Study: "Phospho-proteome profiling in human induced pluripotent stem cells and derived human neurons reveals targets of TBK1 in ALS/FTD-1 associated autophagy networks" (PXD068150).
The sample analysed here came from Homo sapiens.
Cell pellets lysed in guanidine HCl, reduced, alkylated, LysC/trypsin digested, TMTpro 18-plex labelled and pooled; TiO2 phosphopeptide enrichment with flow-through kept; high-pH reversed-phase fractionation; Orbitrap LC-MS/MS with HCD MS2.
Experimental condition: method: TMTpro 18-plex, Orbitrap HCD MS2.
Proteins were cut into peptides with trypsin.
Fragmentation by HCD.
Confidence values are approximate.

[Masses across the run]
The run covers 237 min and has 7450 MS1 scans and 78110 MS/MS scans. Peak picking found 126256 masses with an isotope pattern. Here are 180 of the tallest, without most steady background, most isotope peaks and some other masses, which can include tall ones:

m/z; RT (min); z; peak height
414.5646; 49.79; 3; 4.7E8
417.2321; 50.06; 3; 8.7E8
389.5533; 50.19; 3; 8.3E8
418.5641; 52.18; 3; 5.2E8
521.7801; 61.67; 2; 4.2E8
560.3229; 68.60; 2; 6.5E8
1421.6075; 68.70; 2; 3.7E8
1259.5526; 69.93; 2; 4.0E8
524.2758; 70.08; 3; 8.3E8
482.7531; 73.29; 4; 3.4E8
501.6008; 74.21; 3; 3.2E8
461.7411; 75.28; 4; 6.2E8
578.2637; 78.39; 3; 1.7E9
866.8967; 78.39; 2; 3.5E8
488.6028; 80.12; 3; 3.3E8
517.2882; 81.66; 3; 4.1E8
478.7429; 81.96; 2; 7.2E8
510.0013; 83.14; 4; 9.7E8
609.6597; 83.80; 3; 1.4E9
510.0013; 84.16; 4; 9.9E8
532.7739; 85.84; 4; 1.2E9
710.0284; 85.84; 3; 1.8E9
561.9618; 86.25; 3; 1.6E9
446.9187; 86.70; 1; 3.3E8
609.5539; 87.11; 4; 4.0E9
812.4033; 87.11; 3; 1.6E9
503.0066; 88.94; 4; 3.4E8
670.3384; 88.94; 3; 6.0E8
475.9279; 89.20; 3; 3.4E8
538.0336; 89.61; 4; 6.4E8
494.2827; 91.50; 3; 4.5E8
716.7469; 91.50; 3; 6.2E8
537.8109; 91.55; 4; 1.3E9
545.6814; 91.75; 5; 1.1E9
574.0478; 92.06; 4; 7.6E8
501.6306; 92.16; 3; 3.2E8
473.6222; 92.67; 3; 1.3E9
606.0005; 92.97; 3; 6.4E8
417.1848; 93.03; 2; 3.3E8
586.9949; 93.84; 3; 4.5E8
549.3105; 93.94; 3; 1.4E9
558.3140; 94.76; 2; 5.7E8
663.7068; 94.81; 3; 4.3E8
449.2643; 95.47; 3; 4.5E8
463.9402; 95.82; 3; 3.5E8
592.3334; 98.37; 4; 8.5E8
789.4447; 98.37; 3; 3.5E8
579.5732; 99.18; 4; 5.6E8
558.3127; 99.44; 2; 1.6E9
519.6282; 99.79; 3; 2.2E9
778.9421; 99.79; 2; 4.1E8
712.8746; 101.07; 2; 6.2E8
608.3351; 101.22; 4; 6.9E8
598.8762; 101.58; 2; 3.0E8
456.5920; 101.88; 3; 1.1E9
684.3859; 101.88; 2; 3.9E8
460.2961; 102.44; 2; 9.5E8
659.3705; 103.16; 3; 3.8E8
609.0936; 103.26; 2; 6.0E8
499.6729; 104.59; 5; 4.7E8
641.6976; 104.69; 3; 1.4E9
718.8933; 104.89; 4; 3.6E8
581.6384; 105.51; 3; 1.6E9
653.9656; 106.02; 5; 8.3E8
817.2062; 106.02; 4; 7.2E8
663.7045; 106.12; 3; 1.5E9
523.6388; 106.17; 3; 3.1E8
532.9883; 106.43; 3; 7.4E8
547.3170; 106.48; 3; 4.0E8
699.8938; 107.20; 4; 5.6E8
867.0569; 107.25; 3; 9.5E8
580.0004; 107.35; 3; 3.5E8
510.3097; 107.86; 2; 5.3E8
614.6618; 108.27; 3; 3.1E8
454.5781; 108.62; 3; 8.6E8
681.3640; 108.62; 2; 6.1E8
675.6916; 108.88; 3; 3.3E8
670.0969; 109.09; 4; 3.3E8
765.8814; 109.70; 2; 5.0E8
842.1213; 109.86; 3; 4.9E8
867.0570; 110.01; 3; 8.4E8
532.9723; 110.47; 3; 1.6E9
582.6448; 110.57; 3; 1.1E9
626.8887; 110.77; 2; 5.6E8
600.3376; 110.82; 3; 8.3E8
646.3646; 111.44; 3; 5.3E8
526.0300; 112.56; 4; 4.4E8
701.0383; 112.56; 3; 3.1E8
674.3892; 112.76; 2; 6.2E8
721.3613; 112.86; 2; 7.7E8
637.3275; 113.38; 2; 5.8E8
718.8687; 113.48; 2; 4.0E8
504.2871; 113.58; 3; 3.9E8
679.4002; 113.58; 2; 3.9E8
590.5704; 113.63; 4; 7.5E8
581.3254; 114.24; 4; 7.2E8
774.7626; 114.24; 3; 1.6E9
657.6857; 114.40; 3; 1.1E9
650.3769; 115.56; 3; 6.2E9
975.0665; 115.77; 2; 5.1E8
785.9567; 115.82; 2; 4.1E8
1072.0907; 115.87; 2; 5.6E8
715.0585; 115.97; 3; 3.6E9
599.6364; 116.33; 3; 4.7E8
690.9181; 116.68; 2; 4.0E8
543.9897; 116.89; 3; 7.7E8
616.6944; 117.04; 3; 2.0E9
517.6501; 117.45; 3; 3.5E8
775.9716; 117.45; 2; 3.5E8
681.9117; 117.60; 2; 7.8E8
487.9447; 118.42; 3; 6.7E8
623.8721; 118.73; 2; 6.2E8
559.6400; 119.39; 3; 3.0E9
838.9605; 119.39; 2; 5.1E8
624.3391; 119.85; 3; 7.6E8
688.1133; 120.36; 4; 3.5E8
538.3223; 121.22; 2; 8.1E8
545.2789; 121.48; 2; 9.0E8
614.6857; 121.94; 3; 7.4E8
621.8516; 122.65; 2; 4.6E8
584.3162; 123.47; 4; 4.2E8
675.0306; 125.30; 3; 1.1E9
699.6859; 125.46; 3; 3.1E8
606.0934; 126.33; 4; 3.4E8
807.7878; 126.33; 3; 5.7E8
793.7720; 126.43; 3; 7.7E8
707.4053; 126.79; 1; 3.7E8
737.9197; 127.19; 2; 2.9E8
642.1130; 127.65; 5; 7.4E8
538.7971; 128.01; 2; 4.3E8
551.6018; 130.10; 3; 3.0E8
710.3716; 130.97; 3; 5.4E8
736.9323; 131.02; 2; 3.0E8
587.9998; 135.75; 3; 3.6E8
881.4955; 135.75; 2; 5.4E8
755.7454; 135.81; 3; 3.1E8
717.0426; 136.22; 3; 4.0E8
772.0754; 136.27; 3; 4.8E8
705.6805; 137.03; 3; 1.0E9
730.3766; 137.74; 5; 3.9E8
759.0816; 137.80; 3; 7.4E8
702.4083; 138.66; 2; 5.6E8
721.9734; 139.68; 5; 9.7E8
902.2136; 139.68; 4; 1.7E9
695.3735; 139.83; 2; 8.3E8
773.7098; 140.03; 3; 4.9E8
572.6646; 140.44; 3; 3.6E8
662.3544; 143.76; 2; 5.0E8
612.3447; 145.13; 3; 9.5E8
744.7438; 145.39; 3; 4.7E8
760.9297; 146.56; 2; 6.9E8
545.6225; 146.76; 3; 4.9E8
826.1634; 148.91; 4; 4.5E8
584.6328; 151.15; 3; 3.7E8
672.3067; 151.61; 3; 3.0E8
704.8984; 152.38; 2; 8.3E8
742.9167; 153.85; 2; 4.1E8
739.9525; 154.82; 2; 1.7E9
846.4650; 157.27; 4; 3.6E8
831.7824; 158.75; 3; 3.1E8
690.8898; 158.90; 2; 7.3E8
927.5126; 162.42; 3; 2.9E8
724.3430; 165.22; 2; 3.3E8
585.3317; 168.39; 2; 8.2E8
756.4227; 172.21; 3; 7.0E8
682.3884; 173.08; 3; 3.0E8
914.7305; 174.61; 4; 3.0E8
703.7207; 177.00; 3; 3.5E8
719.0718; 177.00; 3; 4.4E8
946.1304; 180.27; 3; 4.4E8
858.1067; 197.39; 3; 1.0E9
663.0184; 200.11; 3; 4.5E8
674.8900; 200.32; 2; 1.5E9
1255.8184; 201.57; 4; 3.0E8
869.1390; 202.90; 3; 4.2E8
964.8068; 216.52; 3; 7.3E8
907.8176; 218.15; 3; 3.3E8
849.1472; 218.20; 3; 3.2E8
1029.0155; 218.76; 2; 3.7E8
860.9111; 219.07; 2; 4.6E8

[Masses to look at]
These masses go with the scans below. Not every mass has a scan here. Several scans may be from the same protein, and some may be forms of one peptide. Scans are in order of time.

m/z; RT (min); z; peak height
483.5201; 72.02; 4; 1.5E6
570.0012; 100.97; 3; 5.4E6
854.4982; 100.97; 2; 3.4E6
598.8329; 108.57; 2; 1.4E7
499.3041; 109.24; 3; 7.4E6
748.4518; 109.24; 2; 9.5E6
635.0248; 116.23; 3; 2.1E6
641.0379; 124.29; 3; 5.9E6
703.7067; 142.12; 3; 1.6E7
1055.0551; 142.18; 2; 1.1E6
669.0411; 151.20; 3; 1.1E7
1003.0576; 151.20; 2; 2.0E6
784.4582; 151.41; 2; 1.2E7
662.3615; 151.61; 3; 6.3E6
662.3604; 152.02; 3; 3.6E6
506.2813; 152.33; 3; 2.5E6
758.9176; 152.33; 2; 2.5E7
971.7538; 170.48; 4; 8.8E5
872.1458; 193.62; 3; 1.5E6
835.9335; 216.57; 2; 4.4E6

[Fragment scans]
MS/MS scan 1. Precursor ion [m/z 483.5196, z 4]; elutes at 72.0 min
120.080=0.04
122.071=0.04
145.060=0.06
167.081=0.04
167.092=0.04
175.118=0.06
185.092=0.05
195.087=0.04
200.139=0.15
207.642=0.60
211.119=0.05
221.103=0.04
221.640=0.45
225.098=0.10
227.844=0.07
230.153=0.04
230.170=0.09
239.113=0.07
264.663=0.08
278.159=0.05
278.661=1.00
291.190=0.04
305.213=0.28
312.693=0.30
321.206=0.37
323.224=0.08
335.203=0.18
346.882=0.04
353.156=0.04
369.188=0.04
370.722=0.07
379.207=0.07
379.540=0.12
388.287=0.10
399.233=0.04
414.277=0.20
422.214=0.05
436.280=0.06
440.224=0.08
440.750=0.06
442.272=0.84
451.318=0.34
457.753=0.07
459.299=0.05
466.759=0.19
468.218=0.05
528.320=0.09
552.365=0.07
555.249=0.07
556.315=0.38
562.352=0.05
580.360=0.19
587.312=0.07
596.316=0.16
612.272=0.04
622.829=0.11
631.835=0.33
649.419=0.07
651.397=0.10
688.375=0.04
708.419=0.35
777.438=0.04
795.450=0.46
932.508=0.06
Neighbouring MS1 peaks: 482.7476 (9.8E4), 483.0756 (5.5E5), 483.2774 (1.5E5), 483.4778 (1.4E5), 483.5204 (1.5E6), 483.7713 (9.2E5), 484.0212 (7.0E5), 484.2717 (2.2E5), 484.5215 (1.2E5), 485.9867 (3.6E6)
Call: [TMTpro]-HNIAGTTHSGAEK[TMTpro] - 0.99
Annotation:
145.060 int SG
211.119 int TH-CO
221.103 int TH-H2O
221.640 b1^2+
225.098 int HS
239.113 int TH
278.661 b2^2+
305.213 whole tag
335.203 b3^2+
353.156 int HSGA
370.722 b4^2+
379.540 b8^3+
399.233 b5^2+
414.277 a1
440.750 b6-H2O^2+
442.272 b1
451.318 y1
457.753 y6-H2O^2+
466.759 y6^2+
528.320 a2
556.315 b2
562.352 y2-H2O
580.360 y2
587.312 y9-H2O^2+
596.316 y9^2+
622.829 y10-H2O^2+
631.835 y10^2+
651.397 y3
688.375 y11^2+
708.419 y4
777.438 y5-H2O
795.450 y5
932.508 y6

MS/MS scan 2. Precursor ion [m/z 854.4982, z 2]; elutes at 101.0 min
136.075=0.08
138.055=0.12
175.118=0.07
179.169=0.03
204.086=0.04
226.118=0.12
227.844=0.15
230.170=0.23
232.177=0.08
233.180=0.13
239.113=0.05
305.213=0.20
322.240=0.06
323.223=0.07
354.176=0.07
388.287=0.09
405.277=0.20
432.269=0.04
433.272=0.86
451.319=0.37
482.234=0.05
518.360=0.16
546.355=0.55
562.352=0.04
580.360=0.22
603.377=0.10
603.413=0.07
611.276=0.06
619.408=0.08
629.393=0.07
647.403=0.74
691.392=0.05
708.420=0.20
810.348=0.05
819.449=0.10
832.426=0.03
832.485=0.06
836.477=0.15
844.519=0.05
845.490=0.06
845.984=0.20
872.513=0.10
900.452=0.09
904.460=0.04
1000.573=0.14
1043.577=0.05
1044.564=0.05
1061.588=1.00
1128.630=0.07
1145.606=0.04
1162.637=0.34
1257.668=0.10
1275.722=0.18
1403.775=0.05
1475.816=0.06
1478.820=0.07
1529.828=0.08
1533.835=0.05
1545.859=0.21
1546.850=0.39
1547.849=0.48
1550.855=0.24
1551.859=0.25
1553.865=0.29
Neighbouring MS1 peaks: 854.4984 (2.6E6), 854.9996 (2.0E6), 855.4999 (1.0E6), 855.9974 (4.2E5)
Call: [TMTpro]-QITPQQQEK[TMTpro] - 0.99
Annotation:
226.118 int PQ
305.213 whole tag
354.176 int PQQ
405.277 a1
433.272 b1
451.319 y1
482.234 int PQQQ
518.360 a2
546.355 b2
562.352 y2-H2O
580.360 y2
611.276 int PQQQE
619.408 a3
629.393 b3-H2O
647.403 b3
691.392 y3-NH3
708.420 y3
819.449 y4-NH3
836.477 y4
844.519 a5
845.490 p-H2O^2+
845.984 p-NH3^2+
872.513 b5
1000.573 b6
1043.577 y6-H2O
1044.564 y6-NH3
1061.588 y6
1128.630 b7
1145.606 y7-NH3
1162.637 y7
1257.668 b8
1275.722 y8

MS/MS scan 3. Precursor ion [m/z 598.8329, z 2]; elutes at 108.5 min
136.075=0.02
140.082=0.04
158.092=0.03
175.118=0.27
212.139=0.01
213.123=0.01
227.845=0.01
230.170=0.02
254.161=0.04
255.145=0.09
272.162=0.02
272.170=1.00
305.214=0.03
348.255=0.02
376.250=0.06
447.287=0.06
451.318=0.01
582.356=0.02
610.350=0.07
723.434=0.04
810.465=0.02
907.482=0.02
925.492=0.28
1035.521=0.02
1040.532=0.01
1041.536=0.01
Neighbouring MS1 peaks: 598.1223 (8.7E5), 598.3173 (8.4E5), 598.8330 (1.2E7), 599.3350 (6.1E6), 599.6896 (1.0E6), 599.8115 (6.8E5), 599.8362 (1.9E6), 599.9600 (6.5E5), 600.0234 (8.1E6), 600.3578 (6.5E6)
Call: [TMTpro]-AAYLSDPR - 0.99
Annotation:
136.075 imm. Y
158.092 y1-NH3
175.118 y1
254.161 y2-H2O
255.145 y2-NH3
272.170 y2
305.214 whole tag
348.255 a1
376.250 b1
447.287 b2
582.356 a3
610.350 b3
723.434 b4
810.465 b5
907.482 b6-H2O
925.492 b6

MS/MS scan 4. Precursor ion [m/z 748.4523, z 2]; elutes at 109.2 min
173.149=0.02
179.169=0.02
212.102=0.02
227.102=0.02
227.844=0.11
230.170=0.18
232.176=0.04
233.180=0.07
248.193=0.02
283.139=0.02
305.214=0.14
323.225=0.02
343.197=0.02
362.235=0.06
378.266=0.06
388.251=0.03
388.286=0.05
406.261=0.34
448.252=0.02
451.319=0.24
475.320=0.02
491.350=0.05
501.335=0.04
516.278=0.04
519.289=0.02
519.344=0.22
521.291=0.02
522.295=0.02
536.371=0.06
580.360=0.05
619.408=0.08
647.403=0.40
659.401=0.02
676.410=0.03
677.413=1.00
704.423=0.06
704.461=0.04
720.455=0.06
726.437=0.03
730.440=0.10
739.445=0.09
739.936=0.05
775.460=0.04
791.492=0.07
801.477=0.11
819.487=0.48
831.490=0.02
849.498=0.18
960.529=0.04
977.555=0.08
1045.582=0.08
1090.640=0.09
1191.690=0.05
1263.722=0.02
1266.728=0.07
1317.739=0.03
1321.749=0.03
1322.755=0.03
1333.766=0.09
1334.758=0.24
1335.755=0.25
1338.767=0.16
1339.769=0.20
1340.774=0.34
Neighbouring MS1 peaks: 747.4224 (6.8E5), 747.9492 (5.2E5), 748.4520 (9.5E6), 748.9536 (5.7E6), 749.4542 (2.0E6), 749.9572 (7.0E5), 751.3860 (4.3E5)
Call: [TMTpro]-TLQTAPEK[TMTpro] - 0.99
Annotation:
227.102 int PE
305.214 whole tag
343.197 int LQT
378.266 a1
406.261 b1
451.319 y1
491.350 a2
501.335 b2-H2O
519.344 b2
580.360 y2
619.408 a3
647.403 b3
659.401 y3-H2O
677.413 y3
730.440 b4-H2O
739.445 p-H2O^2+
739.936 p-NH3^2+
791.492 a5
801.477 b5-H2O
819.487 b5
831.490 y5-H2O
849.498 y5
960.529 y6-NH3
977.555 y6
1045.582 b7
1090.640 y7

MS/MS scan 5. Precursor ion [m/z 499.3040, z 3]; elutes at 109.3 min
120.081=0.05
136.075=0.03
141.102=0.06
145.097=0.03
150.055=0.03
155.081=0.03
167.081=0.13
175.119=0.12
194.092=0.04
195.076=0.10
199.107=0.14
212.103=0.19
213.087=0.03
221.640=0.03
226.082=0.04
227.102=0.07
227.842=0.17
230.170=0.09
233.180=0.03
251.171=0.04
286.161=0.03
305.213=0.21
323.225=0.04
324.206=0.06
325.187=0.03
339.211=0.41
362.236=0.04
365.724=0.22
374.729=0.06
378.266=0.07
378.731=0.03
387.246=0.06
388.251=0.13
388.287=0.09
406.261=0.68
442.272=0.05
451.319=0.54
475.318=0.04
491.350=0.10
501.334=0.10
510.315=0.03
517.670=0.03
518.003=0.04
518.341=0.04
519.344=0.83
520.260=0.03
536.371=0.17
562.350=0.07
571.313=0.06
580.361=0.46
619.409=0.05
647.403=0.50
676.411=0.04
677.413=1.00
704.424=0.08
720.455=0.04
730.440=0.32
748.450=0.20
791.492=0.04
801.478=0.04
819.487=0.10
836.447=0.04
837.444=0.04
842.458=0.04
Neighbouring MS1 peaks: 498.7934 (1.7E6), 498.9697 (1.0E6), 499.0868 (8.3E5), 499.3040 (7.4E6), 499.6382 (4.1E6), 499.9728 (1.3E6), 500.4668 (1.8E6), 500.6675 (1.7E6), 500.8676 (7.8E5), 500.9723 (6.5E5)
Same neutral mass as scan 4, at another charge and at about the same time. Recurring here: that scan's b1, b2, b3, b5, y1, y2 and y3.
Call: [TMTpro]-TLQTAPEK[TMTpro] - 0.99
Annotation:
199.107 int PE-CO
227.102 int PE
305.213 whole tag
339.211 y3^2+
365.724 y4-H2O^2+
374.729 y4^2+
378.266 a1
406.261 b1
451.319 y1
491.350 a2
501.334 b2-H2O
519.344 b2
562.350 y2-H2O
580.361 y2
619.409 a3
647.403 b3
677.413 y3
720.455 a4
730.440 b4-H2O
748.450 b4
791.492 a5
801.478 b5-H2O
819.487 b5

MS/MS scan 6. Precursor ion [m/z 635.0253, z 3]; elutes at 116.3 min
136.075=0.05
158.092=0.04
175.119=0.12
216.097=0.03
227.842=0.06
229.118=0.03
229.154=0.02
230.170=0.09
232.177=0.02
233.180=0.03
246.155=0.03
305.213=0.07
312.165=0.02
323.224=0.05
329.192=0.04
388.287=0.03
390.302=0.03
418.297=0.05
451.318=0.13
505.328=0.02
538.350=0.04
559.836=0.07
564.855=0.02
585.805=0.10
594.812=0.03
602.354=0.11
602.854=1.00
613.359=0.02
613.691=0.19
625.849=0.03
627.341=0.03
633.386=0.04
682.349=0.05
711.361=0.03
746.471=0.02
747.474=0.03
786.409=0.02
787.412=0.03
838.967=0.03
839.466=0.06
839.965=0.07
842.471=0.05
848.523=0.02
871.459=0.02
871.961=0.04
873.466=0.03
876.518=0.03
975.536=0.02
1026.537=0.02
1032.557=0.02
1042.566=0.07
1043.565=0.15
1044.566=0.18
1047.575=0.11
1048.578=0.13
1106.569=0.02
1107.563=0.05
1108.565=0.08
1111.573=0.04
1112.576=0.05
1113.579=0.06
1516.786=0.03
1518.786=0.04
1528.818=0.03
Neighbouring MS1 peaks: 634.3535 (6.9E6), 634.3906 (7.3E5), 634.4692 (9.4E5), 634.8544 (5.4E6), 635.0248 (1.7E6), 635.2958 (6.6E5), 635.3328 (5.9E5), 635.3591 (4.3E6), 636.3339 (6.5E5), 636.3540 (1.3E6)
Call: [TMTpro]-NYEVRPEM[Oxidation]LK[TMTpro] - 0.50; else another sequence or form - 0.50
Annotation:
136.075 imm. Y
305.213 whole tag
451.318 y1
613.691 p-CH4SO^3+
711.361 b3

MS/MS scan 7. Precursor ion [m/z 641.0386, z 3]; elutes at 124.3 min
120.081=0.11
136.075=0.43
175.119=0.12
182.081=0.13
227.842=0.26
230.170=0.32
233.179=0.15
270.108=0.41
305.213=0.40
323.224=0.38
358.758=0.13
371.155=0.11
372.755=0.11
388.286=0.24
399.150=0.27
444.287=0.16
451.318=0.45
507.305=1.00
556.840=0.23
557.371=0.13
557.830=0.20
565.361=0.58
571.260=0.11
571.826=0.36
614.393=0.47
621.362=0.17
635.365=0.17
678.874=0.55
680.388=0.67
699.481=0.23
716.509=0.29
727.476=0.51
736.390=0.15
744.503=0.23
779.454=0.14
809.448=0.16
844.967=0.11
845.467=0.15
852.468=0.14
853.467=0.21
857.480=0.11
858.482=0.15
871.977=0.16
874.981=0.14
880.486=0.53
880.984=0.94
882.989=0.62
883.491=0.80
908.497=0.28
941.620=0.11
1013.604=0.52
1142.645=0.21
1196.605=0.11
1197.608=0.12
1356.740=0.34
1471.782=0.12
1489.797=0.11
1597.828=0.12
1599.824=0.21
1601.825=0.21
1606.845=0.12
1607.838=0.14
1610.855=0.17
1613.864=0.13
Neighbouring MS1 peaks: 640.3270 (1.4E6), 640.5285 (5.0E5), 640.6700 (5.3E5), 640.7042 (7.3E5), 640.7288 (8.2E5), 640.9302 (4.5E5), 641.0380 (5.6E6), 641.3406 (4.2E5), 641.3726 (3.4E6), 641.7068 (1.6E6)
Call: [TMTpro]-RLGLPGDEVDNK[TMTpro] - 0.99
Annotation:
270.108 int PGD
305.213 whole tag
372.755 b4^2+
399.150 int PGDE
451.318 y1
507.305 b7^2+
557.371 b2-NH3
565.361 y2
571.826 b8^2+
614.393 b3-NH3
621.362 b9^2+
635.365 p-NH3^3+
678.874 b10^2+
680.388 y3
716.509 a4
727.476 b4-NH3
744.503 b4
779.454 y4
908.497 y5
1013.604 b7
1142.645 b8
1356.740 b10

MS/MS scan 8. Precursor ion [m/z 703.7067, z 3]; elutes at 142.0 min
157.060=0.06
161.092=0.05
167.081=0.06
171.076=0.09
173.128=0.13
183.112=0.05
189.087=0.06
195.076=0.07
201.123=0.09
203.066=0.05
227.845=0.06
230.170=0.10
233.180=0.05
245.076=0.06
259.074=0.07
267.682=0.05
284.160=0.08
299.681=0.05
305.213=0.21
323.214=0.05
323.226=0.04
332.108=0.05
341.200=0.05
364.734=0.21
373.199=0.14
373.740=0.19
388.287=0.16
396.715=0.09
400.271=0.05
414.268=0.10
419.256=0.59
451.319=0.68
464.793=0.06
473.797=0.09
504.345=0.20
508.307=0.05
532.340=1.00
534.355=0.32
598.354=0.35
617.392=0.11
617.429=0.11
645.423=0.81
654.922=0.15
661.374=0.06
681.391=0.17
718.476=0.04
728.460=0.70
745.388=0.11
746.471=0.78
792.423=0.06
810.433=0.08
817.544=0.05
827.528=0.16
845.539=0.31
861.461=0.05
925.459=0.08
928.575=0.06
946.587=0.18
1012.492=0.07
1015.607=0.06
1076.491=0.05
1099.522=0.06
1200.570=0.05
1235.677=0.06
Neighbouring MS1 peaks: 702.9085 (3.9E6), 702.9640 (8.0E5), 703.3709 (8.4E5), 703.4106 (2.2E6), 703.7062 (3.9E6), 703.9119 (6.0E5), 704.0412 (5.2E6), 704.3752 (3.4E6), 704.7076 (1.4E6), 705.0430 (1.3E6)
Call: [TMTpro]-NLLTVTSSDEM[Oxidation]M[Oxidation]K[TMTpro] - 0.99
Annotation:
161.092 int TS-CO
171.076 int TS-H2O
173.128 int TV-CO
183.112 int TV-H2O
189.087 int TS
201.123 int TV
203.066 int SD
245.076 int DE
267.682 y2-CH4SO^2+
299.681 y2^2+
305.213 whole tag
332.108 int SDE
341.200 y3-CH4SO^2+
373.199 y3^2+
419.256 b1
451.319 y1
504.345 a2
532.340 b2
534.355 y2-CH4SO
598.354 y2
617.429 a3
645.423 b3
681.391 y3-CH4SO
718.476 a4
728.460 b4-H2O
745.388 y3
746.471 b4
810.433 y4-CH4SO
817.544 a5
827.528 b5-H2O
845.539 b5
925.459 y5-CH4SO
928.575 b6-H2O
946.587 b6
1012.492 y6-CH4SO
1015.607 b7-H2O
1076.491 y6
1099.522 y7-CH4SO
1200.570 y8-CH4SO
1235.677 b9

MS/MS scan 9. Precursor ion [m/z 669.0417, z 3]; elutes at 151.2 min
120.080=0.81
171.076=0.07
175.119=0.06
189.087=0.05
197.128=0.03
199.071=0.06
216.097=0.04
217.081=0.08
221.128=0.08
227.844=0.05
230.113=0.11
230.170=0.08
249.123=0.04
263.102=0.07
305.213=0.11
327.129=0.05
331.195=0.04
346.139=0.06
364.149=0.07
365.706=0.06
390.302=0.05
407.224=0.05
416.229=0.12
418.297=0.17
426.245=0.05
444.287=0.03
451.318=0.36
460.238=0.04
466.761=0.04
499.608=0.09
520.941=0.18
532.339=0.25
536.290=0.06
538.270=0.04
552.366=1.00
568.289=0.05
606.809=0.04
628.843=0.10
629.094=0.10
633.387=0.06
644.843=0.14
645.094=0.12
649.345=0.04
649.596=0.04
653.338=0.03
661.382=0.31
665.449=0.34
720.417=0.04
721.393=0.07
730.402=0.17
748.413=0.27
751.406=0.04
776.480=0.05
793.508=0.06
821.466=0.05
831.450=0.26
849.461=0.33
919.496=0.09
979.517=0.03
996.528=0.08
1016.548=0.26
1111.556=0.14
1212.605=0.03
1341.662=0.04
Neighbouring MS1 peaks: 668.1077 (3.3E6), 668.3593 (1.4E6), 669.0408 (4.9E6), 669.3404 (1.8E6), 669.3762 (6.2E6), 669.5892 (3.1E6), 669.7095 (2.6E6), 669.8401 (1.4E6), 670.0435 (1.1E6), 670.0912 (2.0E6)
Call: [TMTpro]-LNESTFDTQITK[TMTpro] - 0.99
Annotation:
120.080 imm. F
171.076 int ST-H2O
189.087 int ST
199.071 int ES-H2O
217.081 int ES
221.128 int TF-CO
230.113 int TQ
249.123 int TF
263.102 int FD
305.213 whole tag
346.139 int TFD-H2O
364.149 int TFD
390.302 a1
418.297 b1
451.318 y1
532.339 b2
552.366 y2
633.387 a3
661.382 b3
665.449 y3
720.417 a4
730.402 b4-H2O
748.413 b4
776.480 y4-NH3
793.508 y4
821.466 a5
831.450 b5-H2O
849.461 b5
996.528 b6
1111.556 b7
1212.605 b8

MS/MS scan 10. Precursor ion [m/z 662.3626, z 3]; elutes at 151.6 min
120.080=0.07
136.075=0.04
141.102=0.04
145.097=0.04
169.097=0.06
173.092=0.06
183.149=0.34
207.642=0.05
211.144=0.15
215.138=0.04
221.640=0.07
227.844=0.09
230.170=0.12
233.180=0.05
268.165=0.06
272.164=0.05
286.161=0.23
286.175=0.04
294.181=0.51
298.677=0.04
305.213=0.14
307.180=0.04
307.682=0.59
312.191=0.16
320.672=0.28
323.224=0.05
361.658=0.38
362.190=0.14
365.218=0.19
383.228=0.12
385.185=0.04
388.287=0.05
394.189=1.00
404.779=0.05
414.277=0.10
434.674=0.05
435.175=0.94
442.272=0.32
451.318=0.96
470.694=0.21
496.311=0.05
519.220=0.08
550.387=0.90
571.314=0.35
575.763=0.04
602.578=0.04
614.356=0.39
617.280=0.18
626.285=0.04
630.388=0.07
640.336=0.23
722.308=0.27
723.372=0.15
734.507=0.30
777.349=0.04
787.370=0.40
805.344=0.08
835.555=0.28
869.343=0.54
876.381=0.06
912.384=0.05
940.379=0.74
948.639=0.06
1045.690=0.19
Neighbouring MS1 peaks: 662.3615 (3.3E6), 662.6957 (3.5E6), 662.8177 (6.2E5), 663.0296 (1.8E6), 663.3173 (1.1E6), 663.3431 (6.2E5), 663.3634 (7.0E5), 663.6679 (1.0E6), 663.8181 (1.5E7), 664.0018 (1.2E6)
Call: [TMTpro]-HEC[Trioxidation]M[Oxidation]APLTALVK[TMTpro] - 0.90
Annotation:
141.102 int AP-CO
145.097 int TA-CO
169.097 int AP
173.092 int TA
183.149 int PL-CO
211.144 int PL
215.138 int LT
221.640 b1^2+
268.165 int LTA-H2O
286.161 b2^2+
286.175 int LTA
294.181 int PLT-H2O
305.213 whole tag
312.191 int PLT
361.658 b3^2+
383.228 int APLT
414.277 a1
435.175 b4^2+
442.272 b1
451.318 y1
470.694 b5^2+
496.311 int PLTAL
519.220 b6^2+
550.387 y2
571.314 b2
575.763 b7^2+
617.280 b8-H2O^2+
626.285 b8^2+
722.308 b3
734.507 y4
805.344 b4-CH4SO
835.555 y5
869.343 b4
876.381 b5-CH4SO
912.384 a5
940.379 b5
948.639 y6
1045.690 y7

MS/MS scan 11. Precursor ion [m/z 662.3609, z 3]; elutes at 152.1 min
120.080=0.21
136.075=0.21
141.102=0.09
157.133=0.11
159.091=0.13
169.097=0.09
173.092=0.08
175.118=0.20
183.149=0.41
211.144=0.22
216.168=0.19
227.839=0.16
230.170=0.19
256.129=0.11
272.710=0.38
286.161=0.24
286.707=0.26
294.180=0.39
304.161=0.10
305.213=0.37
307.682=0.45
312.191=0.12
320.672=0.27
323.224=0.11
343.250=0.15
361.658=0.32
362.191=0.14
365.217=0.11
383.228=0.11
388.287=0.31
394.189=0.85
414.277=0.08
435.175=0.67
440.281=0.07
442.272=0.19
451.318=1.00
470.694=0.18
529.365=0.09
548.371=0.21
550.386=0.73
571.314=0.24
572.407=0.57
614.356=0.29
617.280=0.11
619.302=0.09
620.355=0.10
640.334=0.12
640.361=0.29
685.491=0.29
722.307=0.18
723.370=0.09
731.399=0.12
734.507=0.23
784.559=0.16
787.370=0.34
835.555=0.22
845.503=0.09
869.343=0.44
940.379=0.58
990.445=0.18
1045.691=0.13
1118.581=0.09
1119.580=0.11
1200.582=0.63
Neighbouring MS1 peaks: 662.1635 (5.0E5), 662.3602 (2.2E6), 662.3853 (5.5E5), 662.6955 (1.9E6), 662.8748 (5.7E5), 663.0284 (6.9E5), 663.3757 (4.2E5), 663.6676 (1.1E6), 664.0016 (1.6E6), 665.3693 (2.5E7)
The same precursor as scan 10. Shared peaks include scan 10's b4^2+, b5, b5^2+, y1, y2, y4, y5 and y7.
Call: [TMTpro]-HEC[Trioxidation]M[Oxidation]APLTALVK[TMTpro] - 0.90
Annotation:
286.161 b2^2+
294.180 int PLT-H2O
305.213 whole tag
312.191 int PLT
361.658 b3^2+
383.228 int APLT
414.277 a1
435.175 b4^2+
442.272 b1
451.318 y1
470.694 b5^2+
550.386 y2
571.314 b2
617.280 b8-H2O^2+
722.307 b3
734.507 y4
835.555 y5
869.343 b4
940.379 b5
1045.691 y7

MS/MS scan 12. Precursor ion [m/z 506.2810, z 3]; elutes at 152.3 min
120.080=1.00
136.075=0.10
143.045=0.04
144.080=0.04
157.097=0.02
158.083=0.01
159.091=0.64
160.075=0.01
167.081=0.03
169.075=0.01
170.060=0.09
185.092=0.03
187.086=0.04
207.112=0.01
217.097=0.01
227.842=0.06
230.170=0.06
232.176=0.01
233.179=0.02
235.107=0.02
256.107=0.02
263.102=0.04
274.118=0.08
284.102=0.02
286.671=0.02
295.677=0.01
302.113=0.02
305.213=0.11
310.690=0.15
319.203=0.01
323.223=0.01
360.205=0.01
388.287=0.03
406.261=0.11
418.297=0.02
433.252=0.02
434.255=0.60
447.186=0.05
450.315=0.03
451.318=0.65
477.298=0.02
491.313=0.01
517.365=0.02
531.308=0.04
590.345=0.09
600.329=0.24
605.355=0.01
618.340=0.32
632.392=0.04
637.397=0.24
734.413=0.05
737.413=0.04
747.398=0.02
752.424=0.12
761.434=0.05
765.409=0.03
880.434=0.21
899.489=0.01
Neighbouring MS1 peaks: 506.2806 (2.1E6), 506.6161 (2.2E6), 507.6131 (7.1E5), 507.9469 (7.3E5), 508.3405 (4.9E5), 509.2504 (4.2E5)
Call: [TMTpro]-EPSFDWK[TMTpro] - 0.99
Annotation:
120.080 imm. F
157.097 int PS-CO
159.091 imm. W
167.081 int PS-H2O
185.092 int PS
207.112 int SF-CO
217.097 int SF-H2O
235.107 int SF
263.102 int FD
274.118 int DW-CO
302.113 int DW
305.213 whole tag
310.690 y2-NH3^2+
319.203 y2^2+
406.261 a1
434.255 b1
447.186 int PSFD
451.318 y1
531.308 b2
590.345 a3
600.329 b3-H2O
618.340 b3
637.397 y2
734.413 y3-H2O
737.413 a4
747.398 b4-H2O
752.424 y3
765.409 b4
880.434 b5
899.489 y4

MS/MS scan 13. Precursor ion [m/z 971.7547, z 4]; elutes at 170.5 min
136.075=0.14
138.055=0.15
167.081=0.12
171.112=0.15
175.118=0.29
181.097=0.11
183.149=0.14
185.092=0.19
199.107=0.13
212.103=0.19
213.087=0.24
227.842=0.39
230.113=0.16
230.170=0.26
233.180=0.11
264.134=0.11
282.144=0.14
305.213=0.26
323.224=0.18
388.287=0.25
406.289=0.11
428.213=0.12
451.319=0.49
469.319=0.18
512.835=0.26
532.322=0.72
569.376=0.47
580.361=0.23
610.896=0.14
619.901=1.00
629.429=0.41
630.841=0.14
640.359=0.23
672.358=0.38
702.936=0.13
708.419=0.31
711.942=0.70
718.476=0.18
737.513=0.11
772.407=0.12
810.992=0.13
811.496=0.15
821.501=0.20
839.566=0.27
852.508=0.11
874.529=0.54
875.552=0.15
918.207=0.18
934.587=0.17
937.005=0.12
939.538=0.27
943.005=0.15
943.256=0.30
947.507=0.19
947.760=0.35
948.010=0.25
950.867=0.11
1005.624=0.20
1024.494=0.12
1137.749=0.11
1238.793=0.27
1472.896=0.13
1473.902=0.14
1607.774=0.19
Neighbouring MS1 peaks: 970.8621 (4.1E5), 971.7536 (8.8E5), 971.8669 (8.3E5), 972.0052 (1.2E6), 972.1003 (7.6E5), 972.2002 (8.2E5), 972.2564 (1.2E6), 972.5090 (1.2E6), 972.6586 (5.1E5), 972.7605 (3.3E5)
Call: [TMTpro]-K[TMTpro]TVSLTPSPTTQVETPDLVDHDNTS[Phospho]PLFR - 0.65; else [TMTpro]-K[TMTpro]TVSLTPSPTTQVETPDLVDHDNT[Phospho]SPLFR - 0.10; else another sequence or form - 0.25
Annotation, taking the likeliest candidate:
175.118 y1
264.134 int PSP-H2O
282.144 int PSP
305.213 whole tag
428.213 int PTTQ
469.319 b3^2+
512.835 b4^2+
532.322 y4
569.376 b5^2+
610.896 b6-H2O^2+
619.901 b6^2+
702.936 b8-H2O^2+
711.942 b8^2+
737.513 b1
810.992 b10^2+
811.496 b10^2+ iso1
852.508 b11-H2O^2+
1137.749 b5
1238.793 b6
1607.774 y14-H3PO4

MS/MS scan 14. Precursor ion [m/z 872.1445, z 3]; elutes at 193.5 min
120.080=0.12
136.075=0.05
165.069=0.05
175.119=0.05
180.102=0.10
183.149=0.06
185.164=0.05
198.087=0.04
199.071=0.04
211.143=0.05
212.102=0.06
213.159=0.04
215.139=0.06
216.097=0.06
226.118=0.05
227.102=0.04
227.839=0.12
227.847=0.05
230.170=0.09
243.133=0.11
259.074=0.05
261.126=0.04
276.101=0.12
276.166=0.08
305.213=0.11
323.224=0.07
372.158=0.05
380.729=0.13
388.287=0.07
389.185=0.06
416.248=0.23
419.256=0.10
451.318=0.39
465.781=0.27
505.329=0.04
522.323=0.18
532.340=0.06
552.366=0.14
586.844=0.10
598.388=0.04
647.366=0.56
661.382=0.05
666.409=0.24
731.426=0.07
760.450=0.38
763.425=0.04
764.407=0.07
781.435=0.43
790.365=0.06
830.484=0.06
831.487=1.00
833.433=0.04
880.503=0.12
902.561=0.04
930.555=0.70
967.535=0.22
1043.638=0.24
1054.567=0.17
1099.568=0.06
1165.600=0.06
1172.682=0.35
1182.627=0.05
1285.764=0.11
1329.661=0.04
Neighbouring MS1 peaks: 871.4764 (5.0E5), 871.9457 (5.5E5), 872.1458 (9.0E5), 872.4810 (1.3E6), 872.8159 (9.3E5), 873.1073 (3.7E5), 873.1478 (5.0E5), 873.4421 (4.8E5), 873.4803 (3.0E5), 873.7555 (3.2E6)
Call: [TMTpro]-NLDLAVLELM[Oxidation]QSSVDNTK[TMTpro] - 0.99
Annotation:
185.164 int VL-CO
198.087 int QS-H2O
213.159 int VL
215.139 int LE-CO
216.097 int QS
243.133 int LE
261.126 int LM[Oxidation]
276.101 int M[Oxidation]Q
305.213 whole tag
389.185 int LM[Oxidation]Q
419.256 b1
451.318 y1
532.340 b2
552.366 y2
647.366 b3
666.409 y3
760.450 b4
763.425 y4-H2O
764.407 y4-NH3
781.435 y4
831.487 b5
880.503 y5
902.561 a6
930.555 b6
967.535 y6
1043.638 b7
1054.567 y7
1165.600 y8-NH3
1172.682 b8
1182.627 y8
1285.764 b9
1329.661 y9

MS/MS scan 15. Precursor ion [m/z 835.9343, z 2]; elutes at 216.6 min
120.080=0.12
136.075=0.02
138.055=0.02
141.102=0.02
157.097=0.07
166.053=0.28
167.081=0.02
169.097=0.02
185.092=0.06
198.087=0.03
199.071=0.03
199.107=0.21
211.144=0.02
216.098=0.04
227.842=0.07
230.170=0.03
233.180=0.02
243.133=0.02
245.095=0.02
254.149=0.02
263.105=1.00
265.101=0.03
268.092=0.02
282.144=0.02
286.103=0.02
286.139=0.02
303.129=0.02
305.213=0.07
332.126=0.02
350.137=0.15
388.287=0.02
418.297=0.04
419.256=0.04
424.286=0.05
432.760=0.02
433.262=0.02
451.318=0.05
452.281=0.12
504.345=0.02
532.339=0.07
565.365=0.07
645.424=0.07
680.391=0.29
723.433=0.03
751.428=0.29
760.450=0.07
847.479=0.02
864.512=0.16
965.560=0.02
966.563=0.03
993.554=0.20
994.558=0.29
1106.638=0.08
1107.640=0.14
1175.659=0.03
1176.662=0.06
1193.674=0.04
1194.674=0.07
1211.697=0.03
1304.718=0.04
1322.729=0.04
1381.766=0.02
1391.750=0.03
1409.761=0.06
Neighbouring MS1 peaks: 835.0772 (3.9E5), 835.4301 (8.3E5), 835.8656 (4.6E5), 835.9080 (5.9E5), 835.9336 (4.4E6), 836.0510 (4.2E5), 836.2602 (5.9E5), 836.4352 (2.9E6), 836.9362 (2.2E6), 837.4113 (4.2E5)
Call: [TMTpro]-FLDALELSQSPM[Oxidation] - 0.99
Annotation:
120.080 imm. F
157.097 int SP-CO
166.053 y1
167.081 int SP-H2O
185.092 int SP
198.087 int SQ-H2O
199.107 y2-CH4SO
216.098 int SQ
243.133 int LE
245.095 y2-H2O
263.105 y2
286.139 y3-CH4SO
303.129 int SQS
305.213 whole tag
332.126 y3-H2O
350.137 y3
424.286 a1
452.281 b1
565.365 b2
680.391 b3
723.433 a4
751.428 b4
864.512 b5
965.560 a6
993.554 b6
1106.638 b7
1175.659 b8-H2O
1193.674 b8

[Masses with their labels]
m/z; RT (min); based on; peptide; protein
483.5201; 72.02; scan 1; [TMTpro]-HNIAGTTHSGAEK[TMTpro]; PTPN12
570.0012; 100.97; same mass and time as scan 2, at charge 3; [TMTpro]-QITPQQQEK[TMTpro]; PRKDC
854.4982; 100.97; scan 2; [TMTpro]-QITPQQQEK[TMTpro]; PRKDC
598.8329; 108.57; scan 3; [TMTpro]-AAYLSDPR; PRKDC
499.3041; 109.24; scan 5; [TMTpro]-TLQTAPEK[TMTpro]; NOC3L
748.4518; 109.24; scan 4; [TMTpro]-TLQTAPEK[TMTpro]; NOC3L
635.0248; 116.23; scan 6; [TMTpro]-NYEVRPEM[Oxidation]LK[TMTpro] (uncertain); NOC3L, if the peptide is right
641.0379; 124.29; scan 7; [TMTpro]-RLGLPGDEVDNK[TMTpro]; PRKDC
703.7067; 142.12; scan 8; [TMTpro]-NLLTVTSSDEM[Oxidation]M[Oxidation]K[TMTpro]; PRKDC
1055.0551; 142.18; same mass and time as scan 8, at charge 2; [TMTpro]-NLLTVTSSDEM[Oxidation]M[Oxidation]K[TMTpro]; PRKDC
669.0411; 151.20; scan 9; [TMTpro]-LNESTFDTQITK[TMTpro]; PRKDC
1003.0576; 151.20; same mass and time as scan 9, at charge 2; [TMTpro]-LNESTFDTQITK[TMTpro]; PRKDC
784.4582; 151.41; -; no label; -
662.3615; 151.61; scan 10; [TMTpro]-HEC[Trioxidation]M[Oxidation]APLTALVK[TMTpro]; PRKDC
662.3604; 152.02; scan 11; [TMTpro]-HEC[Trioxidation]M[Oxidation]APLTALVK[TMTpro]; PRKDC
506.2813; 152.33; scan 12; [TMTpro]-EPSFDWK[TMTpro]; PRKDC
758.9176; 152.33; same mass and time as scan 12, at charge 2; [TMTpro]-EPSFDWK[TMTpro]; PRKDC
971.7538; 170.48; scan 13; [TMTpro]-K[TMTpro]TVSLTPSPTTQVETPDLVDHDNTS[Phospho]PLFR (uncertain); PTPN12, if the peptide is right
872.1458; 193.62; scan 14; [TMTpro]-NLDLAVLELM[Oxidation]QSSVDNTK[TMTpro]; PRKDC
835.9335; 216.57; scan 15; [TMTpro]-FLDALELSQSPM[Oxidation]; PRKDC

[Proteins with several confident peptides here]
- Scans 2, 3, 7, 8, 9, 10, 11, 12, 14 and 15: 9 peptides of DNA-dependent protein kinase catalytic subunit (PRKDC, P78527). These scans cover residues 869-881, 1043-1051, 1574-1591, 1746-1757, 1858-1869, 2091-2102, 2704-2715, 3826-3833 and 4008-4014 of its 4128 residues.